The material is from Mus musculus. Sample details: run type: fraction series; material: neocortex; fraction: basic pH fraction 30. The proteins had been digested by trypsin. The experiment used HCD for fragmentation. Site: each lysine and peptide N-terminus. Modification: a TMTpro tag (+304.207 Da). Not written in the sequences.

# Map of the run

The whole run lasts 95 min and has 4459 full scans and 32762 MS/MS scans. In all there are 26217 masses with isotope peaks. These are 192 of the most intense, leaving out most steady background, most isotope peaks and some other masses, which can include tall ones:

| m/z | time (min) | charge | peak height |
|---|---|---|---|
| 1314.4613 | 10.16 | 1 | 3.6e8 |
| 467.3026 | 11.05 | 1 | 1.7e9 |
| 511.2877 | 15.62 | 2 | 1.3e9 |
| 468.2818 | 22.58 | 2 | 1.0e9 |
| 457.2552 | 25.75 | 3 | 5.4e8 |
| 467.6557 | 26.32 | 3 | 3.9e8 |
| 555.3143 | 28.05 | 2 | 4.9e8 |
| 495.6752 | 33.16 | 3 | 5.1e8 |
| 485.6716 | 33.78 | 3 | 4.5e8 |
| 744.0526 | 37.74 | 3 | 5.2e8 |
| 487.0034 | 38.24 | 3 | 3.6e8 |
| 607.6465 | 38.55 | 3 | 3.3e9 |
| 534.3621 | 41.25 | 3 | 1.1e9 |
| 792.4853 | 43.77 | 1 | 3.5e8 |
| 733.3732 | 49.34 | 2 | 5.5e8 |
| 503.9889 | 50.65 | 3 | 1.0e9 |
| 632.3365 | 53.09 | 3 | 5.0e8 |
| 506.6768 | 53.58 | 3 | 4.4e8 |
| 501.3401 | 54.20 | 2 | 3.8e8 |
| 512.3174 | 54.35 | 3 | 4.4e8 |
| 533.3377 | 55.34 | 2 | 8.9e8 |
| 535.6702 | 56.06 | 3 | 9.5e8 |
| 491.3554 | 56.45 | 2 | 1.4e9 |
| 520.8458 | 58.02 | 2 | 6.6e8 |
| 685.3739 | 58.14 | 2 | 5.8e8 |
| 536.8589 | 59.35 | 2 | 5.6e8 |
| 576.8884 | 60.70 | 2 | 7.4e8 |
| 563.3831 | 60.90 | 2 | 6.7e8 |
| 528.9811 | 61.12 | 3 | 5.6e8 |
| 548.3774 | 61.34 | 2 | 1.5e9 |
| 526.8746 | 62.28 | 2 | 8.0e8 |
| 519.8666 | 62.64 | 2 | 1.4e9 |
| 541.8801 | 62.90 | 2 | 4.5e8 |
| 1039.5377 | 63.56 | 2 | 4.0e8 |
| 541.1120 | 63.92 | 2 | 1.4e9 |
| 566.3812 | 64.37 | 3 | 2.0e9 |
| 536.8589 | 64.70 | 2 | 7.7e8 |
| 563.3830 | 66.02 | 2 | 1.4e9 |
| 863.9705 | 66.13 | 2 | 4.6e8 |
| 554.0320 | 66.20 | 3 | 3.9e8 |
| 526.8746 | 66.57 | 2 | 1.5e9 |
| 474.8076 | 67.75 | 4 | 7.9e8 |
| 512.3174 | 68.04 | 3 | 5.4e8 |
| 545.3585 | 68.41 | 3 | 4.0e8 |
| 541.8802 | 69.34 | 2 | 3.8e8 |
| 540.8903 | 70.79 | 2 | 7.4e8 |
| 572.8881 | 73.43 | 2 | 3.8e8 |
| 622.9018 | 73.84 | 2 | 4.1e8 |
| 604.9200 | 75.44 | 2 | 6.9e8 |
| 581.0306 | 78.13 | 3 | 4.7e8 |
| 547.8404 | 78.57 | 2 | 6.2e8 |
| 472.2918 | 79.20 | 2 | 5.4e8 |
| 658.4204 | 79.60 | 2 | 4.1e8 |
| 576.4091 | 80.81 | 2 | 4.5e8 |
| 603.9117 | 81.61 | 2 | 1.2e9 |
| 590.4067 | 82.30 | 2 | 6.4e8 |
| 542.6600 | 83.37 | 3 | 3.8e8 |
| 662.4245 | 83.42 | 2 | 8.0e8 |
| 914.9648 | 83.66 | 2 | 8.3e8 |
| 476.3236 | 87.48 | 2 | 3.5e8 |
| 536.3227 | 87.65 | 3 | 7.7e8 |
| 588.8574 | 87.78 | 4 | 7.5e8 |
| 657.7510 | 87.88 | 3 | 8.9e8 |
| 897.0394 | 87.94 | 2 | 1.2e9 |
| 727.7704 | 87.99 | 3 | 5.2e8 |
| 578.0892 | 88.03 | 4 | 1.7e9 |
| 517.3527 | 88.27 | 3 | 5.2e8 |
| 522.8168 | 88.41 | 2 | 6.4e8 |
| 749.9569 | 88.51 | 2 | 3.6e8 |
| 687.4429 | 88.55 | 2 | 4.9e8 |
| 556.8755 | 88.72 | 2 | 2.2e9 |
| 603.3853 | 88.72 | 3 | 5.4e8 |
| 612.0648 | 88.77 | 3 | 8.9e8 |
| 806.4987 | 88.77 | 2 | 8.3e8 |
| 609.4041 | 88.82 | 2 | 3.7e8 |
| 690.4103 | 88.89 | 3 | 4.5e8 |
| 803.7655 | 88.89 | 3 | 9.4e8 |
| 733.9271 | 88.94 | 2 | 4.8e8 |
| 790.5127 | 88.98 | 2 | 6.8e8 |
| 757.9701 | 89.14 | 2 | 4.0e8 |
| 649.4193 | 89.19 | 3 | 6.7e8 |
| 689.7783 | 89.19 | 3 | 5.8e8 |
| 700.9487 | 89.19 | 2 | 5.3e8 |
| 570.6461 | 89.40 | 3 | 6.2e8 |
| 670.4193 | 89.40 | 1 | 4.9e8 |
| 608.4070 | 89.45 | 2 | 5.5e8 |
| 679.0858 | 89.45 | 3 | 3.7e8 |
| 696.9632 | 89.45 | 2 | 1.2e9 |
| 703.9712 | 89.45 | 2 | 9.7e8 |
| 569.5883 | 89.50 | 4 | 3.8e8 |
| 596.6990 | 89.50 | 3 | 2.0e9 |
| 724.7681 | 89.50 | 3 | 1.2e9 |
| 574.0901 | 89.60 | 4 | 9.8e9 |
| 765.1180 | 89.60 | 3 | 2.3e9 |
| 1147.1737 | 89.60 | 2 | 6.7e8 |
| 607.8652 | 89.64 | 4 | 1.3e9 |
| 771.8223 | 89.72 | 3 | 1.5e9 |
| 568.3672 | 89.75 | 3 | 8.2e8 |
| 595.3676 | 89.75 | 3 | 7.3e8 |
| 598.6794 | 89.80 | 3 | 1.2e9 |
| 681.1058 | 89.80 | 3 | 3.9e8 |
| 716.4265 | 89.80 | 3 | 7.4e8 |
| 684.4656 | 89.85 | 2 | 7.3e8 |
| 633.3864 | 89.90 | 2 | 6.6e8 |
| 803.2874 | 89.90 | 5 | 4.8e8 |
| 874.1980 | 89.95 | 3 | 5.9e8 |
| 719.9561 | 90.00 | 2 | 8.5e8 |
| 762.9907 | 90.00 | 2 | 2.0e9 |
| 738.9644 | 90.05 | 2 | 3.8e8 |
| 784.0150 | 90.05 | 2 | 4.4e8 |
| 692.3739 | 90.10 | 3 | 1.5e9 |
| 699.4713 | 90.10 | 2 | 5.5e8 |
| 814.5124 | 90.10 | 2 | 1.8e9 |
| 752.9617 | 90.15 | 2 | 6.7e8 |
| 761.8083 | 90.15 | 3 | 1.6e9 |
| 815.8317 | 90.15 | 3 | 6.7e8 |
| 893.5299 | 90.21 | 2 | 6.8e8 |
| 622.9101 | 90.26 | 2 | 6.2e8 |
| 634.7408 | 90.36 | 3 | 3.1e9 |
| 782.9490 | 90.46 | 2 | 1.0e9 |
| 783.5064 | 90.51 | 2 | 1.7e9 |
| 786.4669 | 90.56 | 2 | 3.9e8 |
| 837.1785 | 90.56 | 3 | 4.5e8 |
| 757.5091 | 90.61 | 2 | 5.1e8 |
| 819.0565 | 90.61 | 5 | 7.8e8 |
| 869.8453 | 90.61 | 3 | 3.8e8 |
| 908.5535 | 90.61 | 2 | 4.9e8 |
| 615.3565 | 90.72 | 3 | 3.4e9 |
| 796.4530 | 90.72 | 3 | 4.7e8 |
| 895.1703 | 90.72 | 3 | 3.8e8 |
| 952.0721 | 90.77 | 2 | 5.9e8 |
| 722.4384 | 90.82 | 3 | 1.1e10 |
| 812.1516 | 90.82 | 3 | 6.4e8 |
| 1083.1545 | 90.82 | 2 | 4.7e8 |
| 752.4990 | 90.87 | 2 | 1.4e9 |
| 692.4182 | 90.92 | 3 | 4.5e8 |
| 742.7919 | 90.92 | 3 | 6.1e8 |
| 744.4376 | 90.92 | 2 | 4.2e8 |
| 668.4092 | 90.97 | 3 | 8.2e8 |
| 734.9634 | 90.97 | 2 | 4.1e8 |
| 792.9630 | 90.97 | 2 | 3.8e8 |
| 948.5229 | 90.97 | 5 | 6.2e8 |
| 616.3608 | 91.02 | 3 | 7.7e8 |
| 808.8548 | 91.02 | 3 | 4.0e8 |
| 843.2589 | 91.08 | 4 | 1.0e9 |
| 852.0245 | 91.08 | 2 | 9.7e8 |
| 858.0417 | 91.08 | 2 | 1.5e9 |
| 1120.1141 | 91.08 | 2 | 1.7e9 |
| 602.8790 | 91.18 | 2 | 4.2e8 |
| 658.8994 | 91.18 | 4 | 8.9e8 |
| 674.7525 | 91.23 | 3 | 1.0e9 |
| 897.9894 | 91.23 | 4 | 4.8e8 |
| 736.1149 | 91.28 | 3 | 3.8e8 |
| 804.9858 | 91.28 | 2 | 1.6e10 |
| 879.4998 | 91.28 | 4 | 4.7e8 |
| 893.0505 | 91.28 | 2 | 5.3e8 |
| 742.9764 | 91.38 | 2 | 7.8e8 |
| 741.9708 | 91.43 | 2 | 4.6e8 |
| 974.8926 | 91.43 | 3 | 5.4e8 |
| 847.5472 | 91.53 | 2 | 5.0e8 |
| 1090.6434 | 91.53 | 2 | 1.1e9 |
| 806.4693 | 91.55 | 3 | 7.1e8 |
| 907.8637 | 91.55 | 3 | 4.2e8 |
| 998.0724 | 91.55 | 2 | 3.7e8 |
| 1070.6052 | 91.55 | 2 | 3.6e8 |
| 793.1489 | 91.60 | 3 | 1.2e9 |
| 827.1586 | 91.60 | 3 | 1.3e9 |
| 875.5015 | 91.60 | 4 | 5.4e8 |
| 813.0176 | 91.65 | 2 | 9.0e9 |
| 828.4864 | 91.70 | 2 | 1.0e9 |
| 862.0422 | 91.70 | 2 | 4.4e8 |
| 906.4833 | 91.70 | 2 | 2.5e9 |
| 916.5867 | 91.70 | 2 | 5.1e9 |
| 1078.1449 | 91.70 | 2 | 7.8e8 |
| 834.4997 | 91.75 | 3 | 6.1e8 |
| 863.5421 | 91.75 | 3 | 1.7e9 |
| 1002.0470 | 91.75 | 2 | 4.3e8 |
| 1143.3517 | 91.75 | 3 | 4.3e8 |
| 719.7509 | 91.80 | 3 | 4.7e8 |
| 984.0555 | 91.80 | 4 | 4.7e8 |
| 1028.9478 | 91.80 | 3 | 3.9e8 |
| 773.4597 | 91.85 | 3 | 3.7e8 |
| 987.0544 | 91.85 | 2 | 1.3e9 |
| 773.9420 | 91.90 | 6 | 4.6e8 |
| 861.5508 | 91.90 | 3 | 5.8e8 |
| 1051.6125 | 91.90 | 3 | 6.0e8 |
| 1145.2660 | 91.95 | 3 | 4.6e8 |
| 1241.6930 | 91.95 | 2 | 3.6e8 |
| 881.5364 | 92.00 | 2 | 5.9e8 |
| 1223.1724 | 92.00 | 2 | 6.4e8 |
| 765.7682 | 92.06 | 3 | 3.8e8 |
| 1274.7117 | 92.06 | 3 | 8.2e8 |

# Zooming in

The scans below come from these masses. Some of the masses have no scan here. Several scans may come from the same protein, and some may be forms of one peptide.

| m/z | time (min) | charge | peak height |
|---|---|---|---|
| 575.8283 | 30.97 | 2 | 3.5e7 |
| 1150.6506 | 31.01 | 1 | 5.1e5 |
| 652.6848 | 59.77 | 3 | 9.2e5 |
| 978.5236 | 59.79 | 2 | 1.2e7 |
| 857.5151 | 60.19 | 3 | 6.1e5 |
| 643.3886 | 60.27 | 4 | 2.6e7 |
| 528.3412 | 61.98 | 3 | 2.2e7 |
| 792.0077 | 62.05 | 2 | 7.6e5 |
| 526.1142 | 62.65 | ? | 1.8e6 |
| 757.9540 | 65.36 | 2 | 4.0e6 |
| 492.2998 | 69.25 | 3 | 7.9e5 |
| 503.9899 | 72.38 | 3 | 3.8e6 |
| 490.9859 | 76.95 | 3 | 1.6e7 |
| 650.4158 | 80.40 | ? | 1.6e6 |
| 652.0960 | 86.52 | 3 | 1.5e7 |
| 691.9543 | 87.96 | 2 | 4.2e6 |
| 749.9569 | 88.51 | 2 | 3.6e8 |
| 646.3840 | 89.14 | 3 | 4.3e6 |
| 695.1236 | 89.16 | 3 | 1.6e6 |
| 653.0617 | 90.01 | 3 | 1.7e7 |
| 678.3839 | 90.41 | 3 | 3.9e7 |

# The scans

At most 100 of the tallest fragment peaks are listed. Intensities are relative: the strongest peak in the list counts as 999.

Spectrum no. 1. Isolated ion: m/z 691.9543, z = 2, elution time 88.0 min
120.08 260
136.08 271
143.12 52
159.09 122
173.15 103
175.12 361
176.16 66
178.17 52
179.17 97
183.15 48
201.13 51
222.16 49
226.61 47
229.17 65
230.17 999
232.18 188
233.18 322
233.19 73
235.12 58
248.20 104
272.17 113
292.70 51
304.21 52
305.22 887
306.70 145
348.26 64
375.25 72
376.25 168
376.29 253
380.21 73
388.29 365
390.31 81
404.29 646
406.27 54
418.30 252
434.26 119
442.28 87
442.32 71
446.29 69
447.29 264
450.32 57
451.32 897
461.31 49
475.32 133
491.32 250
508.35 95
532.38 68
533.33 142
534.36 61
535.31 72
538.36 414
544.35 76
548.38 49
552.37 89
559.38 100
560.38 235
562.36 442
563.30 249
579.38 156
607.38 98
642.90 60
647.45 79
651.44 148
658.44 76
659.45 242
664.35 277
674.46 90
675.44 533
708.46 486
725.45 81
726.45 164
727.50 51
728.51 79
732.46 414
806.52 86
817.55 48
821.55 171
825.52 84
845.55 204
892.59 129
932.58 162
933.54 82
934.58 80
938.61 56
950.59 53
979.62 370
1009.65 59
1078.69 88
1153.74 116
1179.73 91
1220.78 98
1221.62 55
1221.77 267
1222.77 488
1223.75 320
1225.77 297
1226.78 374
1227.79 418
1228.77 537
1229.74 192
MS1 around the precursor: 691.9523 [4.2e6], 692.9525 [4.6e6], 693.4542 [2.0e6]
Putative IDs:
1. VSALGLSK	high
Protein: Inactive tyrosine-protein kinase 7 (Ptk7, Q8BKG3)
Peaks accounted for:
mz,ion
451.32,y1
538.36,y2
651.44,y3
708.46,y4
821.55,y5
892.59,y6
979.62,y7
404.29,b1
491.32,b2
562.36,b3
675.44,b4
732.46,b5
845.55,b6
932.58,b7
544.35,b3-18
376.29,a1
534.36,a3
647.45,a4
817.55,a6
305.22,tag ion
Looks chimeric with: AAIVFQK (2+, m/z 692.95): b2 447.29, b3 560.38, y2 579.38, b4 659.45, y3 726.45, b5 806.52, y4 825.52, b6 934.58, y5 938.61, y6 1009.65

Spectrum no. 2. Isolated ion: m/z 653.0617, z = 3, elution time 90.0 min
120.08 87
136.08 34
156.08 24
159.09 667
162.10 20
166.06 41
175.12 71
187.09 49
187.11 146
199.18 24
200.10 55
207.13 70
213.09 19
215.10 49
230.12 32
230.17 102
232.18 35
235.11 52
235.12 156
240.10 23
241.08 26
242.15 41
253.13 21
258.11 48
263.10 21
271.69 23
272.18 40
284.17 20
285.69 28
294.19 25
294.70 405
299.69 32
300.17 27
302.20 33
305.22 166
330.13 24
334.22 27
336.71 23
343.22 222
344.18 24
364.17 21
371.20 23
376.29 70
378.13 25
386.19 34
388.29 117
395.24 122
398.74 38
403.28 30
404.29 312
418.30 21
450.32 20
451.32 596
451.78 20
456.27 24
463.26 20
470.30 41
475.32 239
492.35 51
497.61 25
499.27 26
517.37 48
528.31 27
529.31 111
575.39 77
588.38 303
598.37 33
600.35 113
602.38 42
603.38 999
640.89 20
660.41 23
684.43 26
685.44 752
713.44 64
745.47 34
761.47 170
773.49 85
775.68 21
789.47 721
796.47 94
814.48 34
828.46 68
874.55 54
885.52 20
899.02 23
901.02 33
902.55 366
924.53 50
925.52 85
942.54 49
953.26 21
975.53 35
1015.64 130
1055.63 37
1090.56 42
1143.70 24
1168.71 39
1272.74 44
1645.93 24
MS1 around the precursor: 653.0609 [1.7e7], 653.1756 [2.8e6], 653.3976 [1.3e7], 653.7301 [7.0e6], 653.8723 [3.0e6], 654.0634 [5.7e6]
Putative IDs:
1. VAQWLIQEPHK	high
Protein: Adenosine kinase (Adk, P55264)
Peaks accounted for:
mz,ion
451.32,y1
588.38,y2
294.70,y2^2
685.44,y3
343.22,y3^2
814.48,y4
942.54,y5
1055.63,y6
1168.71,y7
404.29,b1
475.32,b2
603.38,b3
789.47,b4
902.55,b5
1015.64,b6
1143.70,b7
1272.74,b8
796.47,y4-18
398.74,y4-18^2
924.53,y5-18
925.52,y5-17
463.26,y5-17^2
885.52,b5-17
376.29,a1
575.39,a3
761.47,a4
874.55,a5
200.10,int(AQ)
207.13,int(PH-28)
230.12,int(QE-28)
235.12,int(PH)
240.10,int(QE-18)
242.15,int(IQ)
258.11,int(QE)
272.18,int(WL-28)
300.17,int(WL)
364.17,int(EPH)
371.20,int(IQE)
386.19,int(AQW)
499.27,int(AQWL)
159.09,immonium W
305.22,tag ion

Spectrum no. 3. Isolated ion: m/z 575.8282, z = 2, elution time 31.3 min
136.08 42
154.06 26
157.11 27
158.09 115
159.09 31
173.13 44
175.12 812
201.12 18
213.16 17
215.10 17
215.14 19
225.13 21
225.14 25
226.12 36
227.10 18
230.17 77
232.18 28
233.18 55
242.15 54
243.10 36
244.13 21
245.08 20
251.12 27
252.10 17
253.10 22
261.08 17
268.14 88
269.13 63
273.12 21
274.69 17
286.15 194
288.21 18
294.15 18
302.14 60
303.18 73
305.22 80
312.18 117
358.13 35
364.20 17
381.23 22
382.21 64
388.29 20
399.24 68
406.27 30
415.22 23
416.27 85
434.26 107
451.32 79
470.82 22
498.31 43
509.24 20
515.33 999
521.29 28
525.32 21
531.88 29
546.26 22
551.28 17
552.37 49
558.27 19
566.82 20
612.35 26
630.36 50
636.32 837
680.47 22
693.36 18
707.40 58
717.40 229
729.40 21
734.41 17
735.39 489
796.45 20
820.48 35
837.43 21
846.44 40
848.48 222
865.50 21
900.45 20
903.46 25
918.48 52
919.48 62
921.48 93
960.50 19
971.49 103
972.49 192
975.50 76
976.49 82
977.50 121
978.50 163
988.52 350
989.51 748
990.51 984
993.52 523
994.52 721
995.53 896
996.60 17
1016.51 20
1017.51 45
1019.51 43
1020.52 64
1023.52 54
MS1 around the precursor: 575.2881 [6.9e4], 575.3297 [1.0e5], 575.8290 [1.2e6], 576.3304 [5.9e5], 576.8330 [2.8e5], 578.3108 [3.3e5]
Putative IDs:
1. ESDVLQR	high
Protein: Peripheral plasma membrane protein CASK (Cask, O70589) (or a close relative)
Peaks accounted for:
mz,ion
175.12,y1
303.18,y2
416.27,y3
515.33,y4
630.36,y5
717.40,y6
434.26,b1
521.29,b2
636.32,b3
735.39,b4
848.48,b5
157.11,y1-18
158.09,y1-17
286.15,y2-17
399.24,y3-17
498.31,y4-17
612.35,y5-18
406.27,a1
707.40,a4
820.48,a5
566.82,p-18^2
302.14,int(SDV)
415.22,int(SDVL)
305.22,tag ion

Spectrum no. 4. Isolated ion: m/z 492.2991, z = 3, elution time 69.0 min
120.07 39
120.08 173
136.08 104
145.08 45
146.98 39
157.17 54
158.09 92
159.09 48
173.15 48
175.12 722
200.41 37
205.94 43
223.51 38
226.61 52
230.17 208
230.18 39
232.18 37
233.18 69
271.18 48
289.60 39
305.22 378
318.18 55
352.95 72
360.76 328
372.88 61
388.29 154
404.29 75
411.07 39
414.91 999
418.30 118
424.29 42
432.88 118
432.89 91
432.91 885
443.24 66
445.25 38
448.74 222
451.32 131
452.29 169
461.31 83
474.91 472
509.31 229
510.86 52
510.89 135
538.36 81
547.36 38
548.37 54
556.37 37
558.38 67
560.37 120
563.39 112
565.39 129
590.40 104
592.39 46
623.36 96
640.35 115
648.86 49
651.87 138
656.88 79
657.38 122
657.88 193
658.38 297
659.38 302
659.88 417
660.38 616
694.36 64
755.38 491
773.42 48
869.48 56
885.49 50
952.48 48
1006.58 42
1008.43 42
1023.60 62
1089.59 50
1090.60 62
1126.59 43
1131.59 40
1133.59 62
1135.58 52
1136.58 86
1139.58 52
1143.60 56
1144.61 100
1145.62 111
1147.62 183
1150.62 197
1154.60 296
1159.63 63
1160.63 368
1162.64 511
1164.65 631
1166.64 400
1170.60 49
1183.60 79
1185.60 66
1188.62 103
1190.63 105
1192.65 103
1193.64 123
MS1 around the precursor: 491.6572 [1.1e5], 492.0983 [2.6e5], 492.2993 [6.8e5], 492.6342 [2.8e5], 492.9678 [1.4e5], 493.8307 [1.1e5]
Putative IDs:
1. FGMDLKR	fairly high
Protein: Large ribosomal subunit protein bL28m (Mrpl28, Q9D1B9)
Peaks accounted for:
mz,ion
175.12,y1
360.76,y3^2
1023.60,y6
452.29,b1
509.31,b2
640.35,b3
755.38,b4
158.09,y1-17
590.40,y2-17
1006.58,y6-17
424.29,a1
120.08,immonium F
305.22,tag ion

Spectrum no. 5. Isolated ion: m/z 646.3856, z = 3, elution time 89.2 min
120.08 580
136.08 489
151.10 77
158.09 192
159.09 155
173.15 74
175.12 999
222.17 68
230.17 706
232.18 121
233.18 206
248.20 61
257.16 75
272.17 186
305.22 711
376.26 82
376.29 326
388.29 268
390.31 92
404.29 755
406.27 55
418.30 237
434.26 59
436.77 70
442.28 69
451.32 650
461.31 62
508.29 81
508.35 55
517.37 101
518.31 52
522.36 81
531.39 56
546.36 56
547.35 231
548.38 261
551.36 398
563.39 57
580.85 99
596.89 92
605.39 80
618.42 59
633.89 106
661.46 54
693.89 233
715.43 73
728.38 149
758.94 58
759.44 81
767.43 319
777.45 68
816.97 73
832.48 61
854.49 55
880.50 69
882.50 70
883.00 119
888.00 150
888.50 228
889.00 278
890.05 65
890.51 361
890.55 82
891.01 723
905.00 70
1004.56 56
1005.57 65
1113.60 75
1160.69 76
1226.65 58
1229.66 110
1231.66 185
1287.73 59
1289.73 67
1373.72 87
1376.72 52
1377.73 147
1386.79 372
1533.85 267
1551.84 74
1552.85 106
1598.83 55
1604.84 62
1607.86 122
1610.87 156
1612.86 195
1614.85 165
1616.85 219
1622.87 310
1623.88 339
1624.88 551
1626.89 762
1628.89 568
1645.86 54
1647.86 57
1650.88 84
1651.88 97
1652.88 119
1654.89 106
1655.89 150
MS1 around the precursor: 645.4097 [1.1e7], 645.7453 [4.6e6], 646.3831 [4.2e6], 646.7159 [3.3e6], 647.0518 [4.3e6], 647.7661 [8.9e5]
Putative IDs:
1. VFPEKGYSFVR	high
Protein: Nucleolysin TIAR (Tial1, P70318)
Peaks accounted for:
mz,ion
175.12,y1
508.29,y4
728.38,y6
1160.69,y7
580.85,y7^2
1289.73,y8
1386.79,y9
693.89,y9^2
1533.85,y10
767.43,y10^2
404.29,b1
551.36,b2
777.45,b4
605.39,b5^2
633.89,b6^2
715.43,b7^2
758.94,b8^2
832.48,b9^2
158.09,y1-17
257.16,y2-17
759.44,b4-18
376.29,a1
120.08,immonium F
136.08,immonium Y
305.22,tag ion

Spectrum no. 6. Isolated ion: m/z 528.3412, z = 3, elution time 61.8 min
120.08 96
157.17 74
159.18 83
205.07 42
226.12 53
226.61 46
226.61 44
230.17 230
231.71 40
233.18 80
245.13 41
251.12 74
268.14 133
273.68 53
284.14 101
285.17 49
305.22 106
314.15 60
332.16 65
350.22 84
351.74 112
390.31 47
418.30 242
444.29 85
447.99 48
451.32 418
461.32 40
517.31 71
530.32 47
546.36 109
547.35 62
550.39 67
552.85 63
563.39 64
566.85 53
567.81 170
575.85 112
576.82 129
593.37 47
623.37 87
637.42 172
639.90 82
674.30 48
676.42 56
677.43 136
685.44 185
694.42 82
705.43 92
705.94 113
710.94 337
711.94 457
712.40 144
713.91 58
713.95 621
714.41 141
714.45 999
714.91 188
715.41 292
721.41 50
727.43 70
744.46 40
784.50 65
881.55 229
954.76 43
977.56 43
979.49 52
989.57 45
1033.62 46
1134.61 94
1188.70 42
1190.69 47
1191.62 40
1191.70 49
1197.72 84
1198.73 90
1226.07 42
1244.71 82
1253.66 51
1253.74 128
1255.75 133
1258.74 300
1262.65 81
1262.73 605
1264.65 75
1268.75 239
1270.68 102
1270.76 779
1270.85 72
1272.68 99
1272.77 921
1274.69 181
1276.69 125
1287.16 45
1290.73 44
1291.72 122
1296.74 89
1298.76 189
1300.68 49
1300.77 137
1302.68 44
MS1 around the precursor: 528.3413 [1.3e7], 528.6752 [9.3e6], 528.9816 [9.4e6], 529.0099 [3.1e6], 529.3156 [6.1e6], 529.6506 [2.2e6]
Putative IDs:
1. IQRPFSVK	fairly high
Protein: Tyrosine 3-monooxygenase (Th, P24529)
Peaks accounted for:
mz,ion
451.32,y1
550.39,y2
637.42,y3
784.50,y4
881.55,y5
418.30,b1
546.36,b2
351.74,b3^2
1033.62,b6
517.31,b6^2
566.85,b7^2
685.44,b3-17
390.31,a1
120.08,immonium F
305.22,tag ion

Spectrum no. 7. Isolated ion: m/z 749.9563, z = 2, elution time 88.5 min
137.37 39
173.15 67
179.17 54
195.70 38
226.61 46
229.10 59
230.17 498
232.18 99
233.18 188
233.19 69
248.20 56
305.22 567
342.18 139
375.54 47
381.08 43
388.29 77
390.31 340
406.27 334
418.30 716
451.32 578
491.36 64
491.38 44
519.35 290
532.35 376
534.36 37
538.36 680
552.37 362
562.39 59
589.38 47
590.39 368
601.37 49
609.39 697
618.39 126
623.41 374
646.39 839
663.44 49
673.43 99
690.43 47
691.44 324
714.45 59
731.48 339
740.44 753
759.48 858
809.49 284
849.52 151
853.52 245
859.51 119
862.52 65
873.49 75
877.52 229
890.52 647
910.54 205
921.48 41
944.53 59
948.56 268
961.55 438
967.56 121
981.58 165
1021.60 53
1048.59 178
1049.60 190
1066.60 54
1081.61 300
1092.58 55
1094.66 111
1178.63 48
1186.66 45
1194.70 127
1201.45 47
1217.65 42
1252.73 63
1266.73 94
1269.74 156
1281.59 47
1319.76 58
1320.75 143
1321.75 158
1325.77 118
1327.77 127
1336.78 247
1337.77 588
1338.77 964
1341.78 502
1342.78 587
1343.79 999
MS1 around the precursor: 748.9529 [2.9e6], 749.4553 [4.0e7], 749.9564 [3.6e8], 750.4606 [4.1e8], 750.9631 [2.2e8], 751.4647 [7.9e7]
Putative IDs:
1. LNNLMASK	high
Protein: Gamma-aminobutyric acid receptor subunit alpha-1 (Gabra1, P62812) (or a close relative)
Peaks accounted for:
mz,ion
451.32,y1
538.36,y2
609.39,y3
740.44,y4
853.52,y5
967.56,y6
1081.61,y7
418.30,b1
532.35,b2
646.39,b3
759.48,b4
890.52,b5
961.55,b6
1048.59,b7
873.49,b5-17
944.53,b6-17
390.31,a1
618.39,a3
731.48,a4
862.52,a5
342.18,int(NNL)
305.22,tag ion
1049.60,b7 isotope

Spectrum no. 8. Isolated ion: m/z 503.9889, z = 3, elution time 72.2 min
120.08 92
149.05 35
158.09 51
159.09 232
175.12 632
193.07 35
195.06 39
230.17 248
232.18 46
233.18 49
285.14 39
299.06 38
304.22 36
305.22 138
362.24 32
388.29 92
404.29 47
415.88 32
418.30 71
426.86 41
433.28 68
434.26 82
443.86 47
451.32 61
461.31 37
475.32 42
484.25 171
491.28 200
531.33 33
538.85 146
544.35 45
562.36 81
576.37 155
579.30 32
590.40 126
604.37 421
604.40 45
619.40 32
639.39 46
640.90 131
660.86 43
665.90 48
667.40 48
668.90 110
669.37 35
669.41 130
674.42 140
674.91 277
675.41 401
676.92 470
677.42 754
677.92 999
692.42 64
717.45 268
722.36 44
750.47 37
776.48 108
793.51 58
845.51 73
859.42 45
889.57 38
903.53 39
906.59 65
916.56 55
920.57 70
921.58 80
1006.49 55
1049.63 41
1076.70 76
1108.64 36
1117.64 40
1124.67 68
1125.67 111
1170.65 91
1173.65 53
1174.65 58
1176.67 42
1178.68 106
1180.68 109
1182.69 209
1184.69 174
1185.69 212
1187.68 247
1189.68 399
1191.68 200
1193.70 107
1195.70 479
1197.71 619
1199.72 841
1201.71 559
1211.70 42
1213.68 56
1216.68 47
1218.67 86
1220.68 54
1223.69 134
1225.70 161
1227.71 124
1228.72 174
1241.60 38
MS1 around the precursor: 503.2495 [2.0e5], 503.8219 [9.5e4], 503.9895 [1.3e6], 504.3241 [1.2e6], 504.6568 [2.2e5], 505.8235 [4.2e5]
Putative IDs:
1. EGLLWKR	high
Protein: ArfGAP with dual PH domains 1 (Adap1, E9PY16)
Peaks accounted for:
mz,ion
175.12,y1
304.22,y2^2
793.51,y3
906.59,y4
1076.70,y6
538.85,y6^2
434.26,b1
491.28,b2
604.37,b3
717.45,b4
903.53,b5
158.09,y1-17
590.40,y2-17
776.48,y3-17
889.57,y4-17
576.37,a3
159.09,immonium W
305.22,tag ion

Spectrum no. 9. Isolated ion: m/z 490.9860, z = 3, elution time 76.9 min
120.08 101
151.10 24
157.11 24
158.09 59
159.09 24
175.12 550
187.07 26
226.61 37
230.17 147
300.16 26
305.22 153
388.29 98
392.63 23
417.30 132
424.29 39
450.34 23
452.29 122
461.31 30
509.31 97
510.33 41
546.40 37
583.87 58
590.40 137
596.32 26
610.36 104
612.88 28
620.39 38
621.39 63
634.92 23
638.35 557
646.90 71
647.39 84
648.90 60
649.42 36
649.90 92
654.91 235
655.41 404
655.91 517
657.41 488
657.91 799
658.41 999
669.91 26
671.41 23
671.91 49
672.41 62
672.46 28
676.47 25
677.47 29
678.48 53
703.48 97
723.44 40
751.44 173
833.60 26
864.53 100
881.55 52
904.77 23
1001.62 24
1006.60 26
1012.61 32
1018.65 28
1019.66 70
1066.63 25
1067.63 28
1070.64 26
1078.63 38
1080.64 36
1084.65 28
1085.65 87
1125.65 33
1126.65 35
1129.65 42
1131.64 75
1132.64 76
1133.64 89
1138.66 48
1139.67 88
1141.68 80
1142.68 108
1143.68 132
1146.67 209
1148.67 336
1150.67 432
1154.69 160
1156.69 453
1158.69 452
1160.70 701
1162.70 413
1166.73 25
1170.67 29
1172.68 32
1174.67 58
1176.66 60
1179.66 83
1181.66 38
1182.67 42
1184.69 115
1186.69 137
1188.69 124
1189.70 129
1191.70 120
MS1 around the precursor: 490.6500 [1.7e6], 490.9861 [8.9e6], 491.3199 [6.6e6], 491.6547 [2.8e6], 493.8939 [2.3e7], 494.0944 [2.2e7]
Putative IDs:
1. FGEILKR	high
Protein: Adenosine kinase (Adk, P55264)
Peaks accounted for:
mz,ion
175.12,y1
833.60,y4
417.30,y4^2
1019.66,y6
510.33,y6^2
452.29,b1
509.31,b2
638.35,b3
751.44,b4
864.53,b5
157.11,y1-18
158.09,y1-17
590.40,y2-17
703.48,y3-17
424.29,a1
610.36,a3
723.44,a4
120.08,immonium F
305.22,tag ion

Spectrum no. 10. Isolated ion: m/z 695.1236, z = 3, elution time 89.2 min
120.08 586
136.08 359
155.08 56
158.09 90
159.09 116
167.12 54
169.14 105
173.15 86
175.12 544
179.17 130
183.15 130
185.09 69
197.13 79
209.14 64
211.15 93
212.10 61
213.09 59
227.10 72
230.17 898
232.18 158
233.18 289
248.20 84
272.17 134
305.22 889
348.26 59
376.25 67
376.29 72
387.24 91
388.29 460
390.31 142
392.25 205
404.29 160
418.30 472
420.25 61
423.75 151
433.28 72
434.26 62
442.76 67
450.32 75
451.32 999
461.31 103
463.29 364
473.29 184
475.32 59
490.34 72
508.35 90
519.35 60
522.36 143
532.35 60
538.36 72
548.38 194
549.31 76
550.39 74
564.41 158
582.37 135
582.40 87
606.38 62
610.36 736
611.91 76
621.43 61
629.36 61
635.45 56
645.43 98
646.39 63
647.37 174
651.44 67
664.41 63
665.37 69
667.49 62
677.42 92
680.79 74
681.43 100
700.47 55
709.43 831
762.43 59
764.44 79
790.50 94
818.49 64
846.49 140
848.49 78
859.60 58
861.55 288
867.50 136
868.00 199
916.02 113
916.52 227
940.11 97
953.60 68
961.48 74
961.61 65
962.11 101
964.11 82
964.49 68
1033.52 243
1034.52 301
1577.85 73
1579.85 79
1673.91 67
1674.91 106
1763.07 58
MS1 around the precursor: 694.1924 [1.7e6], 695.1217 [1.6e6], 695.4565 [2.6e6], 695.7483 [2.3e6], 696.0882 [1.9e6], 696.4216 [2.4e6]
Putative IDs:
1. LTSAIKPEIAK	high
Protein: Granule associated Rac and RHOG effector 1 (Garre1, Q8C5X1)
Peaks accounted for:
mz,ion
451.32,y1
522.36,y2
635.45,y3
861.55,y5
418.30,b1
519.35,b2
606.38,b3
677.42,b4
790.50,b5
611.91,b6^2
390.31,a1
305.22,tag ion

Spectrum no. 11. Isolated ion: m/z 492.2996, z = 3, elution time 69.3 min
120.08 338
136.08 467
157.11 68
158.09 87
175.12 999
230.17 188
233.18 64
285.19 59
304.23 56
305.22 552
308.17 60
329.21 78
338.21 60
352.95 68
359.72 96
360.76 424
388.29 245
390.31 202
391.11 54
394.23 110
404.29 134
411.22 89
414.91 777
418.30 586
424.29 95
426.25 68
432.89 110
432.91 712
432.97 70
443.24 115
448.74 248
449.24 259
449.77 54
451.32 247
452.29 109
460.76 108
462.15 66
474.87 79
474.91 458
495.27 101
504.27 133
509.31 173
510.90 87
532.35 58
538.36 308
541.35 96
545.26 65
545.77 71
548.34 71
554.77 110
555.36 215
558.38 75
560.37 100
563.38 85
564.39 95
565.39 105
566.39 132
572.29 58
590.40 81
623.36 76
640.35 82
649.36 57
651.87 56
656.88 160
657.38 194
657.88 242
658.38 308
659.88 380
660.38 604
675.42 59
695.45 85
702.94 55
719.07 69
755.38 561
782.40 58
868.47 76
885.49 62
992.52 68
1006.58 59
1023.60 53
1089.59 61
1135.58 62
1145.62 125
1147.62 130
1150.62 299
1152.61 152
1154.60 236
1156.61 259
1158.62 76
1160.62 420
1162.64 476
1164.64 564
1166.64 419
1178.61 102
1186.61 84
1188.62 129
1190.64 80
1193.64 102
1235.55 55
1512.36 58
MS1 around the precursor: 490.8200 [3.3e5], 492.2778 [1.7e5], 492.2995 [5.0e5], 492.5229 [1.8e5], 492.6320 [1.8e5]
Same precursor as scan 4 and at about the same time. Recurring here: scan 4's b1, b2, b3, b4, y1, y3^2 and y6.
Putative IDs:
1. FGMDLKR	fairly high
Protein: Large ribosomal subunit protein bL28m (Mrpl28, Q9D1B9)
Peaks accounted for:
mz,ion
175.12,y1
360.76,y3^2
1023.60,y6
452.29,b1
509.31,b2
640.35,b3
755.38,b4
868.47,b5
157.11,y1-18
158.09,y1-17
590.40,y2-17
1006.58,y6-17
424.29,a1
120.08,immonium F
305.22,tag ion

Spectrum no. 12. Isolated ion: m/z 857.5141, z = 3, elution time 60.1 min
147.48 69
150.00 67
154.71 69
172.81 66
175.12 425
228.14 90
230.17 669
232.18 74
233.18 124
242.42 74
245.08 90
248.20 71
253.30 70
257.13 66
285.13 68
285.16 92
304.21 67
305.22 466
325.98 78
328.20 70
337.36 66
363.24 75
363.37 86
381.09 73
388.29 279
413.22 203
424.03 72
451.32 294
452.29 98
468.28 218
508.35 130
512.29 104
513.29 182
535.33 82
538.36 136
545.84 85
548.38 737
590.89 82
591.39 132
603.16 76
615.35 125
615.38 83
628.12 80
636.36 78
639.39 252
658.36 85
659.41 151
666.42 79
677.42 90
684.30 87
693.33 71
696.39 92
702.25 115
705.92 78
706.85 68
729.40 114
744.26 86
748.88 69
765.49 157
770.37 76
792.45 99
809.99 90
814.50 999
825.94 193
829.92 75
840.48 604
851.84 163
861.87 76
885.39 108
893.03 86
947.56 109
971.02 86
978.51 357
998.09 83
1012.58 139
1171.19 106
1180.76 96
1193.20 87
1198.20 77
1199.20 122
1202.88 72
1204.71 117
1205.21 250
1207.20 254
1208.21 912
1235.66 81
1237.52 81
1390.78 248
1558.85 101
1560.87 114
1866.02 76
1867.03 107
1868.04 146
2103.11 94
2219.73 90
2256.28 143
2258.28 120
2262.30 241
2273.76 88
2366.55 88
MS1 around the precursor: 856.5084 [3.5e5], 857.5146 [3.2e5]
Putative IDs:
1. YFNKNDAKEPK	high
Protein: ArfGAP with dual PH domains 1 (Adap1, E9PY16)
Peaks accounted for:
mz,ion
451.32,y1
548.38,y2
677.42,y3
1180.76,y5
590.89,y5^2
468.28,b1
615.35,b2
729.40,b3
1390.78,b6
947.56,b8^2
659.41,y3-18
639.39,y6-18^2
851.84,p-17^3
305.22,tag ion

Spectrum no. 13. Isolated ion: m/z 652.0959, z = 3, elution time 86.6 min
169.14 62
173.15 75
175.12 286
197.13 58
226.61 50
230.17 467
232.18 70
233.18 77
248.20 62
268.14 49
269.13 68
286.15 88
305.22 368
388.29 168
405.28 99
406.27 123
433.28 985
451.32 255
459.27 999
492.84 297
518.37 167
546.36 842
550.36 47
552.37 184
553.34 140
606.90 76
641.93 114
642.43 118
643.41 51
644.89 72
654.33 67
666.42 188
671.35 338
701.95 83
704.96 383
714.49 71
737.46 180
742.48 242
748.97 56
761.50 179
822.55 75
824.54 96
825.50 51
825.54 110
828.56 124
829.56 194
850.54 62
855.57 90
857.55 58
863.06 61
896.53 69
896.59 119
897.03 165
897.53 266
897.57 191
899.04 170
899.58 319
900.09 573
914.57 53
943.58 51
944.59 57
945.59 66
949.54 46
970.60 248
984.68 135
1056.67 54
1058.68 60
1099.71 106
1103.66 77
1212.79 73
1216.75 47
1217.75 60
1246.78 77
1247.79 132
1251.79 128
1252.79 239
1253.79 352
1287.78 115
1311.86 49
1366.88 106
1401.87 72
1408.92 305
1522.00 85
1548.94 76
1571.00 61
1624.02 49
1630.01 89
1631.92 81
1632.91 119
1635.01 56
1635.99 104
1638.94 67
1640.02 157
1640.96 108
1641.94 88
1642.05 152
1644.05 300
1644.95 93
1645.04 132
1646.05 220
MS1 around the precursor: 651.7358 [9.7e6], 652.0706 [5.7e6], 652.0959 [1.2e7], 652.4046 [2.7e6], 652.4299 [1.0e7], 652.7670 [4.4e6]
Putative IDs:
1. QLPVLDKTK	high
Protein: Microtubule-associated protein 1 light chain 3 alpha (Map1lc3a, Q91VR7) (or a close relative)
Peaks accounted for:
mz,ion
451.32,y1
552.37,y2
984.68,y3
492.84,y3^2
1099.71,y4
550.36,y4^2
1212.79,y5
606.90,y5^2
1311.86,y6
1408.92,y7
704.96,y7^2
1522.00,y8
761.50,y8^2
433.28,b1
546.36,b2
643.41,b3
742.48,b4
855.57,b5
970.60,b6
701.95,b7^2
405.28,a1
518.37,a2
714.49,a4
857.55,int(PVLDK)
305.22,tag ion

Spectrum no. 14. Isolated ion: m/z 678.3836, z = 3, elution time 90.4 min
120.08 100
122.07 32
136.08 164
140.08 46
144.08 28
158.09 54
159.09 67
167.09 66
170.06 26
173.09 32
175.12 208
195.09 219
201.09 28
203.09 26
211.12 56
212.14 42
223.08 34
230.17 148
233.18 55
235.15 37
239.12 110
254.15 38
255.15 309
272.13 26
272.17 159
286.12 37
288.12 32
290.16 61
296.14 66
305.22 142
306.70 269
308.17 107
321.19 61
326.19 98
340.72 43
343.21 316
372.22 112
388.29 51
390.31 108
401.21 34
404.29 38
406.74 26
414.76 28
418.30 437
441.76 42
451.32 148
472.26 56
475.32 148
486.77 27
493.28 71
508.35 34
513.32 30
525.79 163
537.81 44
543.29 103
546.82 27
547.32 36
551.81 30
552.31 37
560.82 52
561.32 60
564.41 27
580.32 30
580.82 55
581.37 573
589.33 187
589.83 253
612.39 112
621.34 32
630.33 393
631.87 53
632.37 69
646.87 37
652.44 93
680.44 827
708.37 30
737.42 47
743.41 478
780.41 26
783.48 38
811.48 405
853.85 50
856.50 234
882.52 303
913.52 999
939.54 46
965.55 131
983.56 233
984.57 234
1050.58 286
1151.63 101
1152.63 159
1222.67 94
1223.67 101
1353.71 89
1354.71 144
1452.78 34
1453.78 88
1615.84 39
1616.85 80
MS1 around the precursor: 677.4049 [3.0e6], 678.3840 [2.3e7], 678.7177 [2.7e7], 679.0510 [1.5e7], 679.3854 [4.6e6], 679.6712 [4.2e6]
Putative IDs:
1. IYVMATHGILSAEAPR	high
Protein: Phosphoribosyl pyrophosphate synthase-associated protein 1 (Prpsap1, Q9D0M1)
Peaks accounted for:
mz,ion
175.12,y1
272.17,y2
343.21,y3
472.26,y4
543.29,y5
630.33,y6
743.41,y7
856.50,y8
913.52,y9
1050.58,y10
525.79,y10^2
1151.63,y11
1222.67,y12
1353.71,y13
1452.78,y14
1615.84,y15
418.30,b1
581.37,b2
680.44,b3
811.48,b4
882.52,b5
983.56,b6
560.82,b7^2
589.33,b8^2
158.09,y1-17
255.15,y2-17
326.19,y3-17
965.55,b6-18
551.81,b7-18^2
580.32,b8-18^2
390.31,a1
652.44,a3
783.48,a4
167.09,int(HG-28)
173.09,int(AT)
195.09,int(HG)
201.09,int(AE)
203.09,int(MA)
211.12,int(TH-28)
239.12,int(TH)
272.13,int(AEA)
288.12,int(SAE)
296.14,int(THG)
308.17,int(HGI)
401.21,int(LSAE)
136.08,immonium Y
305.22,tag ion
552.31,b7-18^2 isotope
561.32,b7^2 isotope
589.83,b8^2 isotope
984.57,b6 isotope
1223.67,y12 isotope
1354.71,y13 isotope

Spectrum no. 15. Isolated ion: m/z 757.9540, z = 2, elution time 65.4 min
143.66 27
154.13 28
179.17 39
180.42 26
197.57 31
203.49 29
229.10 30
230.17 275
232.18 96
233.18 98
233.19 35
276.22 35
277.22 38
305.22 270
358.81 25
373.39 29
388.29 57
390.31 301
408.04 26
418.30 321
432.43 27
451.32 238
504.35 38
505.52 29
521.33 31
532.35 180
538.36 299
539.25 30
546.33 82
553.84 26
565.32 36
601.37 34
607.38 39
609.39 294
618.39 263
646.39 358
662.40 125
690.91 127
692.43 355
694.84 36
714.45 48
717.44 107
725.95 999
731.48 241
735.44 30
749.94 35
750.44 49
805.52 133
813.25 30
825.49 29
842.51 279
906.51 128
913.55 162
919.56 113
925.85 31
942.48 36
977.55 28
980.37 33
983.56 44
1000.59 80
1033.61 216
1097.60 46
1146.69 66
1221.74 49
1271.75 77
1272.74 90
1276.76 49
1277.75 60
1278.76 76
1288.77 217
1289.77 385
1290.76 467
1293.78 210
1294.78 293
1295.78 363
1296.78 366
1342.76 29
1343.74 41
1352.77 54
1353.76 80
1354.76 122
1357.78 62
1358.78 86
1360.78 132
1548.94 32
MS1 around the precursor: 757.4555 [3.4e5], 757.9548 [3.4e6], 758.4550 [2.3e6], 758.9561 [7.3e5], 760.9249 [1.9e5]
Against scan 7, the neutral mass is about 16.00 Da heavier. Shared peaks include that scan's b1, b2, b3, y1, y2 and y3. Shifted by that mass: scan 7's b5 to 906.51, b6 to 977.55, y6 to 983.56, y7 to 1097.60.
Putative IDs:
1. LNNLM(ox)ASK	high
Protein: Gamma-aminobutyric acid receptor subunit alpha-1 (Gabra1, P62812) (or a close relative)
Peaks accounted for:
mz,ion
451.32,y1
538.36,y2
609.39,y3
983.56,y6
1097.60,y7
418.30,b1
532.35,b2
646.39,b3
906.51,b5
977.55,b6
521.33,y2-17
692.43,y4-64
805.52,y5-64
919.56,y6-64
1033.61,y7-64
842.51,b5-64
913.55,b6-64
1000.59,b7-64
390.31,a1
504.35,a2
618.39,a3
725.95,p-64^2
305.22,tag ion

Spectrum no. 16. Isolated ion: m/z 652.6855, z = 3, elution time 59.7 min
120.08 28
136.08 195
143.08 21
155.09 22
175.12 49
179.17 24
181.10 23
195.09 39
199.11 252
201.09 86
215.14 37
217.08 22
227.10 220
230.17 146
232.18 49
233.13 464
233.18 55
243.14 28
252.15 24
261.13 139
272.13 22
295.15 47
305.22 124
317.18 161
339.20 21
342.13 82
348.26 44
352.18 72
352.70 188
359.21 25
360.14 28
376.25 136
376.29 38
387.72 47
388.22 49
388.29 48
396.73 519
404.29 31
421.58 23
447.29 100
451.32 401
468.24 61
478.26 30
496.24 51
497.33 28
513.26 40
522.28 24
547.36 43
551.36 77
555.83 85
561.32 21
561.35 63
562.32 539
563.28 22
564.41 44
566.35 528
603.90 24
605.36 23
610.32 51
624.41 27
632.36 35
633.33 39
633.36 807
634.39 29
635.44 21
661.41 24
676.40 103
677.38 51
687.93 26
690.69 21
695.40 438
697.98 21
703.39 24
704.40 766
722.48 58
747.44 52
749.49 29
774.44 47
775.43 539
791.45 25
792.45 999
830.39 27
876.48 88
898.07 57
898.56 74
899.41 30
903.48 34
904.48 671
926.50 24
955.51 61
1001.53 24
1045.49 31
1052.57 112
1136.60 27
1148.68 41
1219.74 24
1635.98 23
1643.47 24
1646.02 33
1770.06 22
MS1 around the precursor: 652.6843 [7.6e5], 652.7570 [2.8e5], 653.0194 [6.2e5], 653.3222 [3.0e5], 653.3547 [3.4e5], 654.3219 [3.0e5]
Putative IDs:
1. AADAAAEPYPEDK	high
Protein: Calcium uptake protein 1, mitochondrial (Micu1, Q8VCX5)
Peaks accounted for:
mz,ion
451.32,y1
566.35,y2
695.40,y3
792.45,y4
396.73,y4^2
955.51,y5
478.26,y5^2
1052.57,y6
376.25,b1
447.29,b2
562.32,b3
633.36,b4
704.40,b5
775.43,b6
904.48,b7
1001.53,b8
677.38,y3-18
339.20,y3-18^2
774.44,y4-18
387.72,y4-18^2
348.26,a1
605.36,a4
676.40,a5
747.44,a6
876.48,a7
143.08,int(AA)
199.11,int(EP-28)
201.09,int(AE)
227.10,int(EP)
233.13,int(PY-28)
261.13,int(PY)
272.13,int(AAE)
342.13,int(PED)
136.08,immonium Y
305.22,tag ion

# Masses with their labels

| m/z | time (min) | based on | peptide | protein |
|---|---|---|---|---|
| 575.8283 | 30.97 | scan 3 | ESDVLQR | Cask (or a close relative) |
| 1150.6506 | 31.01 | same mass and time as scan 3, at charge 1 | ESDVLQR | Cask (or a close relative) |
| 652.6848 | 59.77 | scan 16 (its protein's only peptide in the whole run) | AADAAAEPYPEDK | Micu1 (rests on one peptide) |
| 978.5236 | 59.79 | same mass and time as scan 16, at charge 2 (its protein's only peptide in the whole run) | AADAAAEPYPEDK | Micu1 (rests on one peptide) |
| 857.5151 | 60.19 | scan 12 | YFNKNDAKEPK | Adap1 |
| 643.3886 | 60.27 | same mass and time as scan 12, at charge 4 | YFNKNDAKEPK | Adap1 |
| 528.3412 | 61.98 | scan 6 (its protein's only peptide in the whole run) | IQRPFSVK | Th (rests on one peptide) |
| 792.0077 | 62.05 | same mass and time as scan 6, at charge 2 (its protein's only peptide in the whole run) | IQRPFSVK | Th (rests on one peptide) |
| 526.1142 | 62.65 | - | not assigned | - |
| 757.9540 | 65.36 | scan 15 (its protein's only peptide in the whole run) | LNNLM(ox)ASK | Gabra1 (or a close relative) (rests on one peptide) |
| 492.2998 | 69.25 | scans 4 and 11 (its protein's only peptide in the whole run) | FGMDLKR | Mrpl28 (rests on one peptide) |
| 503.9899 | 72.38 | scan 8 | EGLLWKR | Adap1 |
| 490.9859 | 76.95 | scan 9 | FGEILKR | Adk |
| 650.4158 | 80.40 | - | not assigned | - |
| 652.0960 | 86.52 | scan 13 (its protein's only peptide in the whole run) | QLPVLDKTK | Map1lc3a (or a close relative) (rests on one peptide) |
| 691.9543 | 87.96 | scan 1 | VSALGLSK | Ptk7 |
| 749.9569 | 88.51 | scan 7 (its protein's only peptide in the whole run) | LNNLMASK | Gabra1 (or a close relative) (rests on one peptide) |
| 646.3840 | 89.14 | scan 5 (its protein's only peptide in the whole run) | VFPEKGYSFVR | Tial1 (rests on one peptide) |
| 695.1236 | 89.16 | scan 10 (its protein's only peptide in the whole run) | LTSAIKPEIAK | Garre1 (rests on one peptide) |
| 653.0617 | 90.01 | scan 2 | VAQWLIQEPHK | Adk |
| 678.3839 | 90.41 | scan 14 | IYVMATHGILSAEAPR | Prpsap1 |

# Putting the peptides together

- Scans 2 and 9: 2 peptides of Adenosine kinase (Adk, P55264). These scans cover residues 88-98 and 111-117 of its 361 residues.
- Scans 8 and 12: 2 peptides of ArfGAP with dual PH domains 1 (Adap1, E9PY16). These scans cover residues 133-139 and 162-172 of its 374 residues.